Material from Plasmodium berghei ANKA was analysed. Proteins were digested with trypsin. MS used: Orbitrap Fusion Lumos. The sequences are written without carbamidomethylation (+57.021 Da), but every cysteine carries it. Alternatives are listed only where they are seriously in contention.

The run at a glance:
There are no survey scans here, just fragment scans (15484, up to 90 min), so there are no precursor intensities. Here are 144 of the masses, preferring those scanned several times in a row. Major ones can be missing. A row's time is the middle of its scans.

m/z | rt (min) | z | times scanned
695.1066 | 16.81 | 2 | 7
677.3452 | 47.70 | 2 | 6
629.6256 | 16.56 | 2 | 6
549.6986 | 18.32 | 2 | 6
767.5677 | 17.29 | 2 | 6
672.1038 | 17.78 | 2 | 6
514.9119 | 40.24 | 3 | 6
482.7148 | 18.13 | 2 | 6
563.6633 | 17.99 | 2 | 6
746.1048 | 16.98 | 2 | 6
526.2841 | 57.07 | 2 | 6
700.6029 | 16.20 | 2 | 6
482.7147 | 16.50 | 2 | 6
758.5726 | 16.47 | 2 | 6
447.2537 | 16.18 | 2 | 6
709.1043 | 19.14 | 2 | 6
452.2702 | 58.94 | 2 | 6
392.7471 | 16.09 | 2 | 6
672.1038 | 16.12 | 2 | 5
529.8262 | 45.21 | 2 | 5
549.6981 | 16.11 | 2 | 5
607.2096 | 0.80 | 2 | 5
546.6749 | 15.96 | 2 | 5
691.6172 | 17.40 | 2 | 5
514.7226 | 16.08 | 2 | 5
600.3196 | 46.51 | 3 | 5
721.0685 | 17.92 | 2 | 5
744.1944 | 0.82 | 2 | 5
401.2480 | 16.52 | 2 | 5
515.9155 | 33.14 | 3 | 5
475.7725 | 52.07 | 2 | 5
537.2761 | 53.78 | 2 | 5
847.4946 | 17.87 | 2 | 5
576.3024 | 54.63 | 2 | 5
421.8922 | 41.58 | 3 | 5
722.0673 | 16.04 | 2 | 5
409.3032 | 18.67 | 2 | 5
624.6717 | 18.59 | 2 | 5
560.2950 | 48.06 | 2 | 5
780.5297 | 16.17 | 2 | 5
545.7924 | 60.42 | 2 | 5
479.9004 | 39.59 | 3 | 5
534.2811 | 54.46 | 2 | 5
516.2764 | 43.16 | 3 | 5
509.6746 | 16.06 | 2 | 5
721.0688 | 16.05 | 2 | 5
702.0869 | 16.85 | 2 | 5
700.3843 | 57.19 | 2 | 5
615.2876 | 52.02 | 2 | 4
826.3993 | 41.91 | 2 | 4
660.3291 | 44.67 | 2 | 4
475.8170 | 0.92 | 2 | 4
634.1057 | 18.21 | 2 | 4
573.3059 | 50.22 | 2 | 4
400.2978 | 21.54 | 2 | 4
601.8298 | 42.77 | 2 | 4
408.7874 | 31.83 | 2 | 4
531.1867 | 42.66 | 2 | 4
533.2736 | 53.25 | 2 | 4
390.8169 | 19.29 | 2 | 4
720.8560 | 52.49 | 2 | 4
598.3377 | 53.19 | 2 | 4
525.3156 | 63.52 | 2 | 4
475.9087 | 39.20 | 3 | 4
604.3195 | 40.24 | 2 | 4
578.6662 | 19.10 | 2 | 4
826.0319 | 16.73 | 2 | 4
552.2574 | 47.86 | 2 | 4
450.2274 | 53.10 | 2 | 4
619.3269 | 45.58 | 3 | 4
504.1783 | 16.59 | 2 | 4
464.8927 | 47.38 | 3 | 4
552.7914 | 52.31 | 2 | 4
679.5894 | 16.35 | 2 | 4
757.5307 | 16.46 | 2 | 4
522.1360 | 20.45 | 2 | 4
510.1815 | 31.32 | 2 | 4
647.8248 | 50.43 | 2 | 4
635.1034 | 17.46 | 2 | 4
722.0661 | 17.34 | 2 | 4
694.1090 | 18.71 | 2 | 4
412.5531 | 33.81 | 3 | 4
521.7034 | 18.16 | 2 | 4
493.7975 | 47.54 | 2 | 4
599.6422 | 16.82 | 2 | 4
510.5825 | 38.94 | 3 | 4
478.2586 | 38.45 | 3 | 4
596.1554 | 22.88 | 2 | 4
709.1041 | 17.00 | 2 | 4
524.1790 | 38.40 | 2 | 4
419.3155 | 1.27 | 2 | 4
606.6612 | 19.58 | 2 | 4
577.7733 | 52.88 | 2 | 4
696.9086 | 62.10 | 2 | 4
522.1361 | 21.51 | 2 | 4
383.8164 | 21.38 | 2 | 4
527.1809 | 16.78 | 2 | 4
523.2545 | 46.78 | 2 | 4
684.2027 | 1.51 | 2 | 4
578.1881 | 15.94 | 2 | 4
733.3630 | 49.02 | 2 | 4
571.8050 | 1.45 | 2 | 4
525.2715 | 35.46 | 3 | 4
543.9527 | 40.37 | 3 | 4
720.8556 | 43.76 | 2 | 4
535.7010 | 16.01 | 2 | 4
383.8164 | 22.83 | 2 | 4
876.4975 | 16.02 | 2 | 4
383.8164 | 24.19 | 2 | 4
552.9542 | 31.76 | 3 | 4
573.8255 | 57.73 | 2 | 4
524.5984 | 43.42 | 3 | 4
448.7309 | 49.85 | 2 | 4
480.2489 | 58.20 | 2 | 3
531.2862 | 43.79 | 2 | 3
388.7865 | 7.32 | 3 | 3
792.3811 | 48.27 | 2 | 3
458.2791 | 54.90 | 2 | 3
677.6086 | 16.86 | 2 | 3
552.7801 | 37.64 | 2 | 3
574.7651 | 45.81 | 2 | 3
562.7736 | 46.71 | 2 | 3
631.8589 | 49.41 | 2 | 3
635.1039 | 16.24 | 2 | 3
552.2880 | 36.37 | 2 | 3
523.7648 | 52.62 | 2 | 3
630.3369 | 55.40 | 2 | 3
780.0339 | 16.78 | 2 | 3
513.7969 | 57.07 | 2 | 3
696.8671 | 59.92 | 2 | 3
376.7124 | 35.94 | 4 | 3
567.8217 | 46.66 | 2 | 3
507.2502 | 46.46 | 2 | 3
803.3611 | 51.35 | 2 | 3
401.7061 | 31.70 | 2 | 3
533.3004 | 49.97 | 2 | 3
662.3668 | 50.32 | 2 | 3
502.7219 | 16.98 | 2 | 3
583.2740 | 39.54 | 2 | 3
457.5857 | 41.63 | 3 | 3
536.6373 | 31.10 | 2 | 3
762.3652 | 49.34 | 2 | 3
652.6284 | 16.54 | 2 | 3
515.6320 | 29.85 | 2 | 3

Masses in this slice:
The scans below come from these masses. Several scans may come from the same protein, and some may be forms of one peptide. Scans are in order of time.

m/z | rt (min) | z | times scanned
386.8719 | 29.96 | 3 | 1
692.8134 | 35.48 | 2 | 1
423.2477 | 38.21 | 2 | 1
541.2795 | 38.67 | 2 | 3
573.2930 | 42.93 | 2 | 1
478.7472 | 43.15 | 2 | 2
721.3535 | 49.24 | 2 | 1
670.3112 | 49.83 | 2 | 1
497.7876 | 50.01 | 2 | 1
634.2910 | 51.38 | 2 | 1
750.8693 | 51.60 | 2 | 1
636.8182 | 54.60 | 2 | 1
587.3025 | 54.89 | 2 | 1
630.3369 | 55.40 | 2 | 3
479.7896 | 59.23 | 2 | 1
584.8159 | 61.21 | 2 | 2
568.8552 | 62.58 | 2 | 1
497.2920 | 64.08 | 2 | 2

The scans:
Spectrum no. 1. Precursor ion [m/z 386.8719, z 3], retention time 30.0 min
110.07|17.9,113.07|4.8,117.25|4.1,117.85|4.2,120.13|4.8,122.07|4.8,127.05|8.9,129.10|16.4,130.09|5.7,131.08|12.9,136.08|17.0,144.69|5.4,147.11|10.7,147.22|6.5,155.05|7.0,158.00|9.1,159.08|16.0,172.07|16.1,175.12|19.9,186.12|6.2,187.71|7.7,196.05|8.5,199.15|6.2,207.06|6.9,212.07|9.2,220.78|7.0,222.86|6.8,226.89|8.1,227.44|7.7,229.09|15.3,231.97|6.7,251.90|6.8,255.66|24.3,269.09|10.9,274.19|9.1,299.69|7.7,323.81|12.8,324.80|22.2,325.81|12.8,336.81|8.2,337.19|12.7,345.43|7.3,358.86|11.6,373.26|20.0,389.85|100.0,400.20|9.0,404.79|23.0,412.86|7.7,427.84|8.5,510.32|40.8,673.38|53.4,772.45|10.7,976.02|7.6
Top candidate: TGNNVYHVVR (99%)
Protein: Probable ATP-dependent 6-phosphofructokinase (PBANKA_0816400, A0A509AID9)
Annotation: [(175.12, "y1"), (274.19, "y2"), (373.26, "y3"), (510.32, "y4"), (255.66, "y4++"), (673.38, "y5"), (337.19, "y5++"), (772.45, "y6"), (159.08, "b2"), (131.08, "a2"), (400.20, "internal VYH"), (110.07, "imm(H)"), (136.08, "imm(Y)")]

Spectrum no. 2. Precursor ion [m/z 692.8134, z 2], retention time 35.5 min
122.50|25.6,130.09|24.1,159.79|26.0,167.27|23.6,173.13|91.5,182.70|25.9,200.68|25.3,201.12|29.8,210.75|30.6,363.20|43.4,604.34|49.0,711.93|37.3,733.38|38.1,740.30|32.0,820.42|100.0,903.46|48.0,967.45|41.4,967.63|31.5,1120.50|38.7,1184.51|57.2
Top candidate: SLGCM(+15.99)SELQTSR (99%)
Protein: Probable ATP-dependent 6-phosphofructokinase (PBANKA_0816400, A0A509AID9)
Annotation: [(363.20, "y3"), (604.34, "y5"), (733.38, "y6"), (820.42, "y7"), (967.45, "y8"), (1184.51, "y10"), (201.12, "b2"), (903.46, "y8-CH4SO"), (1120.50, "y10-CH4SO"), (173.13, "a2")]

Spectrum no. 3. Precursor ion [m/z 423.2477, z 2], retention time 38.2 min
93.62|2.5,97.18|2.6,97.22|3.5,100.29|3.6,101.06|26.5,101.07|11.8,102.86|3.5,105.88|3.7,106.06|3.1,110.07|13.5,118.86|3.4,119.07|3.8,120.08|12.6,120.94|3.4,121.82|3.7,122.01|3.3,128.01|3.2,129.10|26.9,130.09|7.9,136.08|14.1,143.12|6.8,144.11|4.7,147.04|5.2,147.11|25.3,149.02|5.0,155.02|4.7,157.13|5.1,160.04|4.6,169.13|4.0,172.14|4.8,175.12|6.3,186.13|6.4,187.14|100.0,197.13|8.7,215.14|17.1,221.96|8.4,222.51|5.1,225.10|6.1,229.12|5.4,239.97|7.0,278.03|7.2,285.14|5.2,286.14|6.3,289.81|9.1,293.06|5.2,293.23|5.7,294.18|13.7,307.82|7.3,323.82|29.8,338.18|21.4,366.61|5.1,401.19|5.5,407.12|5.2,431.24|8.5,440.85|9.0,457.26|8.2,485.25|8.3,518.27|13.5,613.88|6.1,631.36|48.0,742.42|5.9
Top candidate: TILSHFK (99%)
Protein: Uncharacterized protein (PBANKA_0717200, A0A509AMW8)
Annotation: [(147.11, "y1"), (294.18, "y2"), (431.24, "y3"), (518.27, "y4"), (631.36, "y5"), (215.14, "b2"), (129.10, "y1-H2O"), (130.09, "y1-NH3"), (197.13, "b2-H2O"), (187.14, "a2"), (225.10, "internal SH"), (285.14, "internal HF"), (338.18, "internal LSH"), (485.25, "internal LSHF"), (110.07, "imm(H)"), (120.08, "imm(F)")]

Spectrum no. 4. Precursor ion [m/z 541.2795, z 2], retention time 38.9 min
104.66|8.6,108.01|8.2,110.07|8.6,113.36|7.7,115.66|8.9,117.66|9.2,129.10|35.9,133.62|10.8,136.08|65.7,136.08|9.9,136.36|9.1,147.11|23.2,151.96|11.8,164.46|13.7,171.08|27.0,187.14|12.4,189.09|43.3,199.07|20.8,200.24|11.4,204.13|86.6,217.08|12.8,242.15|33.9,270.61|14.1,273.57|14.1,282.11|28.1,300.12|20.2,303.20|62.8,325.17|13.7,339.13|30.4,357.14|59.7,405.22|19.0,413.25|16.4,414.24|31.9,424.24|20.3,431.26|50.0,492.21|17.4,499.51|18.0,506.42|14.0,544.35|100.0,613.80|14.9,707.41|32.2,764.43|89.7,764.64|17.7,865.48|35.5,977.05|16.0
Top candidate: ESTGYIQVGK (99%)
Protein: Probable ATP-dependent 6-phosphofructokinase (PBANKA_0816400, A0A509AID9)
Annotation: [(147.11, "y1"), (204.13, "y2"), (303.20, "y3"), (431.26, "y4"), (544.35, "y5"), (707.41, "y6"), (764.43, "y7"), (865.48, "y8"), (217.08, "b2"), (129.10, "y1-H2O"), (413.25, "y4-H2O"), (414.24, "y4-NH3"), (424.24, "y8-H2O++"), (199.07, "b2-H2O"), (300.12, "b3-H2O"), (357.14, "b4-H2O"), (189.09, "a2"), (242.15, "internal IQ"), (405.22, "internal YIQ"), (136.08, "imm(Y)")]

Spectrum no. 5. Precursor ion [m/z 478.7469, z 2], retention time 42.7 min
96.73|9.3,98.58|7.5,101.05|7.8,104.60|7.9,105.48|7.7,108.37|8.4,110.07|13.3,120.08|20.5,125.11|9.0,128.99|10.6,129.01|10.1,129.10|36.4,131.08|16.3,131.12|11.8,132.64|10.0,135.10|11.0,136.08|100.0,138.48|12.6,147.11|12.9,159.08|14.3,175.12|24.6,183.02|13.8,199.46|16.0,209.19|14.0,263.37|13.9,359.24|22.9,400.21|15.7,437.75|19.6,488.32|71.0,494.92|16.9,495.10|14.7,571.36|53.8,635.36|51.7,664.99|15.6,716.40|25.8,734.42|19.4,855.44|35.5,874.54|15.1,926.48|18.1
Top candidate: TGYM(+15.99)SIIR (99%)
Protein: Probable ATP-dependent 6-phosphofructokinase (PBANKA_0816400, A0A509AID9)
Annotation: [(175.12, "y1"), (488.32, "y4"), (635.36, "y5"), (855.44, "y7"), (159.08, "b2"), (571.36, "y5-CH4SO"), (734.42, "y6-CH4SO"), (131.08, "a2"), (136.08, "imm(Y)")]

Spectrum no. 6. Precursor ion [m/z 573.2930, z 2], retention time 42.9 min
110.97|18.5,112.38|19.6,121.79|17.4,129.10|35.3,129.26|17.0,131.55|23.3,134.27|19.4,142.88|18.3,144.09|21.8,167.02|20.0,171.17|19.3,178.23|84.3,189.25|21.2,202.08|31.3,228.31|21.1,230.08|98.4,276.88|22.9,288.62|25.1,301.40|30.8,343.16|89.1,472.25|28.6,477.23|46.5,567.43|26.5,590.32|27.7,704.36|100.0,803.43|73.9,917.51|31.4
Top candidate: NDLVNLSNEK (99%)
Protein: Probable ATP-dependent 6-phosphofructokinase (PBANKA_0816400, A0A509AID9)
Annotation: [(477.23, "y4"), (590.32, "y5"), (704.36, "y6"), (803.43, "y7"), (230.08, "b2"), (343.16, "b3"), (129.10, "y1-H2O"), (202.08, "a2")]

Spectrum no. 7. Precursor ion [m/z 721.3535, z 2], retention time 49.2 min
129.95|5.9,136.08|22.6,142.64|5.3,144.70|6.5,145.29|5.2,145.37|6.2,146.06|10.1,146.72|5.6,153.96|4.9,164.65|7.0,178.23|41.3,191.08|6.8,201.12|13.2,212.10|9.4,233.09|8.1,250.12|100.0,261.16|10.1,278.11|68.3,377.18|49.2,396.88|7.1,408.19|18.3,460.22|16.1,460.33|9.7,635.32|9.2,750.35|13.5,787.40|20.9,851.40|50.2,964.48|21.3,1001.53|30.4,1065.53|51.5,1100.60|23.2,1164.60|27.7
Top candidate: NYVTITDNLM(+15.99)NK (99%)
Protein: Probable ATP-dependent 6-phosphofructokinase (PBANKA_0816400, A0A509AID9)
Annotation: [(261.16, "y2"), (408.19, "y3"), (635.32, "y5"), (750.35, "y6"), (851.40, "y7"), (964.48, "y8"), (1065.53, "y9"), (1164.60, "y10"), (278.11, "b2"), (377.18, "b3"), (787.40, "y7-CH4SO"), (1001.53, "y9-CH4SO"), (1100.60, "y10-CH4SO"), (460.22, "b4-H2O"), (250.12, "a2"), (201.12, "internal VT"), (136.08, "imm(Y)")]

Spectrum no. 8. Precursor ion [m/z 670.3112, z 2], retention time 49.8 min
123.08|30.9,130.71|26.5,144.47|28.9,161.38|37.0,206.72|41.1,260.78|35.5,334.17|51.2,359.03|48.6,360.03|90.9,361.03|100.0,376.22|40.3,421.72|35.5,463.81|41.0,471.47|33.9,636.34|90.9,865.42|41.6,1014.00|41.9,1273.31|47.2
Top candidate: (-17.03)-QYISNDPYTQK (90%)
Protein: Probable ATP-dependent 6-phosphofructokinase (PBANKA_0816400, A0A509AID9)
Annotation: [(376.22, "y3"), (636.34, "y5"), (865.42, "y7")]

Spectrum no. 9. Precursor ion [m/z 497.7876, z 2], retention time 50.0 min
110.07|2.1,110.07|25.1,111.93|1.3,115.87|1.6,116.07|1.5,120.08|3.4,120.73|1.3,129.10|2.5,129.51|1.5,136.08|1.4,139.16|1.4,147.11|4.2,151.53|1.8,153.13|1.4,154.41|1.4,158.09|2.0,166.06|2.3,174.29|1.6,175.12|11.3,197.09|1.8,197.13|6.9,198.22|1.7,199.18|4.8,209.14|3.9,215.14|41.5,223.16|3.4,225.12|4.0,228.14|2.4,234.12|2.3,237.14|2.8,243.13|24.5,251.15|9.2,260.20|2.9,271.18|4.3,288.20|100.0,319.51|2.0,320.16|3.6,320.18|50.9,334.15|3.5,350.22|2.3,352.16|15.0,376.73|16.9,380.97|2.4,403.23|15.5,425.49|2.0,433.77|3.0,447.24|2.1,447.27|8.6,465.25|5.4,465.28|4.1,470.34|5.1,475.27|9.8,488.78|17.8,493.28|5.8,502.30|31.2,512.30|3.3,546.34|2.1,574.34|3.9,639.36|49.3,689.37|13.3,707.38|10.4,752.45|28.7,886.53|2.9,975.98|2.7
Top candidate: ELLHVDLR (99%)
Protein: Probable ATP-dependent 6-phosphofructokinase (PBANKA_0816400, A0A509AID9)
Annotation: [(175.12, "y1"), (288.20, "y2"), (403.23, "y3"), (502.30, "y4"), (639.36, "y5"), (320.18, "y5++"), (752.45, "y6"), (376.73, "y6++"), (243.13, "b2"), (493.28, "b4"), (707.38, "b6"), (158.09, "y1-NH3"), (271.18, "y2-NH3"), (225.12, "b2-H2O"), (475.27, "b4-H2O"), (574.34, "b5-H2O"), (689.37, "b6-H2O"), (215.14, "a2"), (465.28, "a4"), (488.78, "precursor-H2O++"), (209.14, "internal HV-CO"), (223.16, "internal LH-CO"), (237.14, "internal HV"), (251.15, "internal LH"), (350.22, "internal LHV"), (352.16, "internal HVD"), (465.25, "internal LHVD"), (110.07, "imm(H)")]

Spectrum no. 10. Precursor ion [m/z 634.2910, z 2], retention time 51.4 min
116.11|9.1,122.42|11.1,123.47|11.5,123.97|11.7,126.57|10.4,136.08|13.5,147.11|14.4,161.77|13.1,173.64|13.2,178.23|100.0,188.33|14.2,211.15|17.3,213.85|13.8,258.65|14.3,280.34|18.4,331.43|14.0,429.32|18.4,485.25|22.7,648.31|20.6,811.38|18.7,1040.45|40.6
Top candidate: LNNDYYFYR (95%)
Protein: Uncharacterized protein (PBANKA_0717200, A0A509AMW8)
Annotation: [(485.25, "y3"), (648.31, "y4"), (811.38, "y5"), (1040.45, "y7"), (136.08, "imm(Y)")]

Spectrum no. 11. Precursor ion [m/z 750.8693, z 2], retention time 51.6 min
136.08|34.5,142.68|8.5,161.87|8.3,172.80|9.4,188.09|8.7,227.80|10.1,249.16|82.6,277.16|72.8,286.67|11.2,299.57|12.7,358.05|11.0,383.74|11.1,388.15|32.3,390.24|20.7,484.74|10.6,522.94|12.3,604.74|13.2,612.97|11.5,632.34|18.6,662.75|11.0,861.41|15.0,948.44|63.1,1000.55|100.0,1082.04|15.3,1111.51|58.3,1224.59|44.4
Top candidate: LYLYSNDETLNR (90%)
Protein: Uncharacterized protein (PBANKA_0717200, A0A509AMW8)
Annotation: [(632.34, "y5"), (861.41, "y7"), (948.44, "y8"), (1111.51, "y9"), (1224.59, "y10"), (277.16, "b2"), (390.24, "b3"), (249.16, "a2"), (136.08, "imm(Y)")]

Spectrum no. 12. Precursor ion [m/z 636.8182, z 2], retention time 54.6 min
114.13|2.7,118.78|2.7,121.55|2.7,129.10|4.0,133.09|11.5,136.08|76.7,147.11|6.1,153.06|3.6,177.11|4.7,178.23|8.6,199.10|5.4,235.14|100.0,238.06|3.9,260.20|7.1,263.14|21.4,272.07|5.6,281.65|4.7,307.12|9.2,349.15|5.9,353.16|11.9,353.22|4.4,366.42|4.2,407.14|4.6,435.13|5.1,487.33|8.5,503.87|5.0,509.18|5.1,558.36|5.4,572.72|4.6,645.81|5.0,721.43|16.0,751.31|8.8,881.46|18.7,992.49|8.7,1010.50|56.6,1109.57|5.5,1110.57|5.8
Top candidate: YVECYANILK (99%)
Protein: Probable ATP-dependent 6-phosphofructokinase (PBANKA_0816400, A0A509AID9)
Annotation: [(147.11, "y1"), (260.20, "y2"), (487.33, "y4"), (558.36, "y5"), (721.43, "y6"), (881.46, "y7"), (1010.50, "y8"), (1109.57, "y9"), (263.14, "b2"), (129.10, "y1-H2O"), (992.49, "y8-H2O"), (235.14, "a2"), (349.15, "internal YAN"), (509.18, "internal CYAN"), (136.08, "imm(Y)"), (1110.57, "y9 iso1")]

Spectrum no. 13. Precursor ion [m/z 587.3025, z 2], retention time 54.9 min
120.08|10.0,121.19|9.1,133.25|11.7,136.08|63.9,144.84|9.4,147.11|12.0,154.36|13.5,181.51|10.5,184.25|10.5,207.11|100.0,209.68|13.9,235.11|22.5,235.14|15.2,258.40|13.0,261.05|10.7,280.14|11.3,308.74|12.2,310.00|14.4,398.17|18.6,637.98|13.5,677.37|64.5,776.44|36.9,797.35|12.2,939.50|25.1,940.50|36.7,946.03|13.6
Top candidate: SFYVASCVIK (90%)
Protein: Uncharacterized protein (PBANKA_0717200, A0A509AMW8)
Annotation: [(147.11, "y1"), (677.37, "y6"), (776.44, "y7"), (939.50, "y8"), (235.11, "b2"), (398.17, "b3"), (207.11, "a2"), (120.08, "imm(F)"), (136.08, "imm(Y)")]

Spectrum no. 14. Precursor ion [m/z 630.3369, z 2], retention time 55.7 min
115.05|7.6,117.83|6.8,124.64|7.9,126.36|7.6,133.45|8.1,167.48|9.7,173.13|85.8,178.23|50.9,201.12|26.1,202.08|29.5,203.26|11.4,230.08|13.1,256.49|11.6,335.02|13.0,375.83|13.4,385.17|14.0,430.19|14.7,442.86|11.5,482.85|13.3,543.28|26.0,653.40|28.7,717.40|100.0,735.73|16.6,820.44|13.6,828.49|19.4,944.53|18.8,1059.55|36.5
Top candidate: SIDNLPM(+15.99)INVK (90%)
Protein: Probable ATP-dependent 6-phosphofructokinase (PBANKA_0816400, A0A509AID9)
Annotation: [(717.40, "y6"), (944.53, "y8"), (1059.55, "y9"), (201.12, "b2"), (430.19, "b4"), (543.28, "b5"), (653.40, "y6-CH4SO"), (173.13, "a2"), (202.08, "internal DN-CO"), (230.08, "internal DN")]

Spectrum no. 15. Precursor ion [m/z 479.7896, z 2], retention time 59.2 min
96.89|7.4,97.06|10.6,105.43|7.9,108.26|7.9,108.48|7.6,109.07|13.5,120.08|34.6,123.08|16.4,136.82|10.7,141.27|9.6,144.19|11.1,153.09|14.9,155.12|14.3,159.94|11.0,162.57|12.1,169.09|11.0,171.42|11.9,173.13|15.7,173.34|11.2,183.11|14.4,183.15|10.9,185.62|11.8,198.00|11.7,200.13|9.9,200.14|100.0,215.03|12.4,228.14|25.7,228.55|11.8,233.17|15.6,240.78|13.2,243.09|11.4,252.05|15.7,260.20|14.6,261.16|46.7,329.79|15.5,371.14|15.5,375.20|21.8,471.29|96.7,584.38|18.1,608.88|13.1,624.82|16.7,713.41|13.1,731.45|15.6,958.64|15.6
Top candidate: NLFIPINK (95%)
Protein: Uncharacterized protein (PBANKA_0717200, A0A509AMW8)
Annotation: [(261.16, "y2"), (471.29, "y4"), (584.38, "y5"), (731.45, "y6"), (228.14, "b2"), (375.20, "b3"), (200.14, "a2"), (120.08, "imm(F)")]

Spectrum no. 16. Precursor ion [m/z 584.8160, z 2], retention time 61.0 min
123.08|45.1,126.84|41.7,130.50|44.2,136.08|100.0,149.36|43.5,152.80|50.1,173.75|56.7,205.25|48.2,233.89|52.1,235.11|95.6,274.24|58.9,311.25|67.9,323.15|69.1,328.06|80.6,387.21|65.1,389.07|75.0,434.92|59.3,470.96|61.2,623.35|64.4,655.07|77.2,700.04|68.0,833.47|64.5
Top candidate: YATPISFEIK (90%)
Protein: Probable ATP-dependent 6-phosphofructokinase (PBANKA_0816400, A0A509AID9)
Annotation: [(623.35, "y5"), (833.47, "y7"), (235.11, "b2"), (136.08, "imm(Y)")]

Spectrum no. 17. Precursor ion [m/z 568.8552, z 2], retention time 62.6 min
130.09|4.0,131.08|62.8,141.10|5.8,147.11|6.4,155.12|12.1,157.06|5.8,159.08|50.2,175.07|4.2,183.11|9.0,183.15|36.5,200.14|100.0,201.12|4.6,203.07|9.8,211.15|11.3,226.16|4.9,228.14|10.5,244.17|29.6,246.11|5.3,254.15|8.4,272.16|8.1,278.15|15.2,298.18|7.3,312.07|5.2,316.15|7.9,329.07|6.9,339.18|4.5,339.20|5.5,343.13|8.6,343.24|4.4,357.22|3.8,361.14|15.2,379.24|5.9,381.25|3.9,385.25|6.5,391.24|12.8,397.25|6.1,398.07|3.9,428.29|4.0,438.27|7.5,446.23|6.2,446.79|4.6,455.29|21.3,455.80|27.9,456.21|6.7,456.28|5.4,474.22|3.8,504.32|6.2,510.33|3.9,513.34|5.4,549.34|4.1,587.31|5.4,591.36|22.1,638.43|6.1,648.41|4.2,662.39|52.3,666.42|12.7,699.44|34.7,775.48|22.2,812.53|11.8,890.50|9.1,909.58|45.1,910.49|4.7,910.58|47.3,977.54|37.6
Top candidate: NIPISVIGVPK (99%)
Protein: Probable ATP-dependent 6-phosphofructokinase (PBANKA_0816400, A0A509AID9)
Annotation: [(147.11, "y1"), (244.17, "y2"), (343.24, "y3"), (513.34, "y5"), (699.44, "y7"), (812.53, "y8"), (909.58, "y9"), (455.29, "y9++"), (228.14, "b2"), (438.27, "b4"), (130.09, "y1-NH3"), (226.16, "y2-H2O"), (200.14, "a2"), (254.15, "internal GVP"), (298.18, "internal PIS"), (357.22, "internal SVIG"), (397.25, "internal PISV"), (510.33, "internal PISVI"), (910.58, "y9 iso1")]
Another precursor seems to contribute: SASDIASIIMK/2 at m/z 568.30, with b2 159.08, b3 246.11, y2 278.15, b4 361.14, y3 391.24, b5 474.22, y4 504.32, y5 591.36, y6 662.39, y7 775.48, y8 890.50, y9 977.54

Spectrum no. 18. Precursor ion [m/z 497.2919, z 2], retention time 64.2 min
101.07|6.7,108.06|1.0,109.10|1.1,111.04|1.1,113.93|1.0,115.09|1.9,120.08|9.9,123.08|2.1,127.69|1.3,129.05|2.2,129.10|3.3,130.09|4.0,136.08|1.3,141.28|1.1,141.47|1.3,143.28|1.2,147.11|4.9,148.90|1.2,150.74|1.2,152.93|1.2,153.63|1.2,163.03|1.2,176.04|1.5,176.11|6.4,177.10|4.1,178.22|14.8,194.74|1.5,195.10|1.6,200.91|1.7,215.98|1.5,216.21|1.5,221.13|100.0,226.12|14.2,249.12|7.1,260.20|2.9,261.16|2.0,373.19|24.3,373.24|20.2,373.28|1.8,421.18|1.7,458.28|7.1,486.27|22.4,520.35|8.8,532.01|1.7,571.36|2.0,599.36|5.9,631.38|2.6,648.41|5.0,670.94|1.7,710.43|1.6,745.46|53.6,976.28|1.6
Top candidate: TFPQFIIK (99%)
Protein: Probable ATP-dependent 6-phosphofructokinase (PBANKA_0816400, A0A509AID9)
Annotation: [(147.11, "y1"), (260.20, "y2"), (373.28, "y3"), (520.35, "y4"), (648.41, "y5"), (745.46, "y6"), (373.24, "y6++"), (249.12, "b2"), (129.10, "y1-H2O"), (130.09, "y1-NH3"), (631.38, "y5-NH3"), (221.13, "a2"), (226.12, "internal PQ"), (261.16, "internal FI"), (373.19, "internal FPQ"), (486.27, "internal PQFI"), (599.36, "internal PQFII"), (101.07, "imm(Q)"), (120.08, "imm(F)")]

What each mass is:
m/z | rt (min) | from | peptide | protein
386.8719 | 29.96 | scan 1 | TGNNVYHVVR | Probable ATP-dependent 6-phosphofructokinase (A0A509AID9)
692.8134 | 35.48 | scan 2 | SLGCM(+15.99)SELQTSR | Probable ATP-dependent 6-phosphofructokinase (A0A509AID9)
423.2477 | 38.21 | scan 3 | TILSHFK | Uncharacterized protein (A0A509AMW8)
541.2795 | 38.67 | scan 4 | ESTGYIQVGK | Probable ATP-dependent 6-phosphofructokinase (A0A509AID9)
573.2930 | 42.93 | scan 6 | NDLVNLSNEK | Probable ATP-dependent 6-phosphofructokinase (A0A509AID9)
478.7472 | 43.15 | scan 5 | TGYM(+15.99)SIIR | Probable ATP-dependent 6-phosphofructokinase (A0A509AID9)
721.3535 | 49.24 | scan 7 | NYVTITDNLM(+15.99)NK | Probable ATP-dependent 6-phosphofructokinase (A0A509AID9)
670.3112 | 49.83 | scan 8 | (-17.03)-QYISNDPYTQK | Probable ATP-dependent 6-phosphofructokinase (A0A509AID9)
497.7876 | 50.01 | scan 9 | ELLHVDLR | Probable ATP-dependent 6-phosphofructokinase (A0A509AID9)
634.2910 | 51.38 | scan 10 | LNNDYYFYR | Uncharacterized protein (A0A509AMW8)
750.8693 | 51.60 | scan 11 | LYLYSNDETLNR | Uncharacterized protein (A0A509AMW8)
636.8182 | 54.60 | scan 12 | YVECYANILK | Probable ATP-dependent 6-phosphofructokinase (A0A509AID9)
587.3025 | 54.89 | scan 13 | SFYVASCVIK | Uncharacterized protein (A0A509AMW8)
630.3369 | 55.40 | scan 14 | SIDNLPM(+15.99)INVK | Probable ATP-dependent 6-phosphofructokinase (A0A509AID9)
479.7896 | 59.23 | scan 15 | NLFIPINK | Uncharacterized protein (A0A509AMW8)
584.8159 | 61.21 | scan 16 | YATPISFEIK | Probable ATP-dependent 6-phosphofructokinase (A0A509AID9)
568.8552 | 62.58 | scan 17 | NIPISVIGVPK | Probable ATP-dependent 6-phosphofructokinase (A0A509AID9)
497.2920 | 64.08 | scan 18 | TFPQFIIK | Probable ATP-dependent 6-phosphofructokinase (A0A509AID9)

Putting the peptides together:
- Scans 1, 2, 4, 5, 6, 7, 8, 9, 12, 14, 16, 17 and 18: 13 peptides of Probable ATP-dependent 6-phosphofructokinase (PBANKA_0816400, A0A509AID9). These scans cover residues 116-126, 188-199, 260-270, 307-316, 436-445, 510-517, 656-667, 690-700, 725-734, 1004-1013, 1034-1049 and 1234-1243 of its 1299 residues.
- Scans 3, 10, 11, 13 and 15: 5 peptides of Uncharacterized protein (PBANKA_0717200, A0A509AMW8). These scans cover residues 778-784, 792-799, 1247-1256, 1391-1399 and 1516-1527 of its 1598 residues.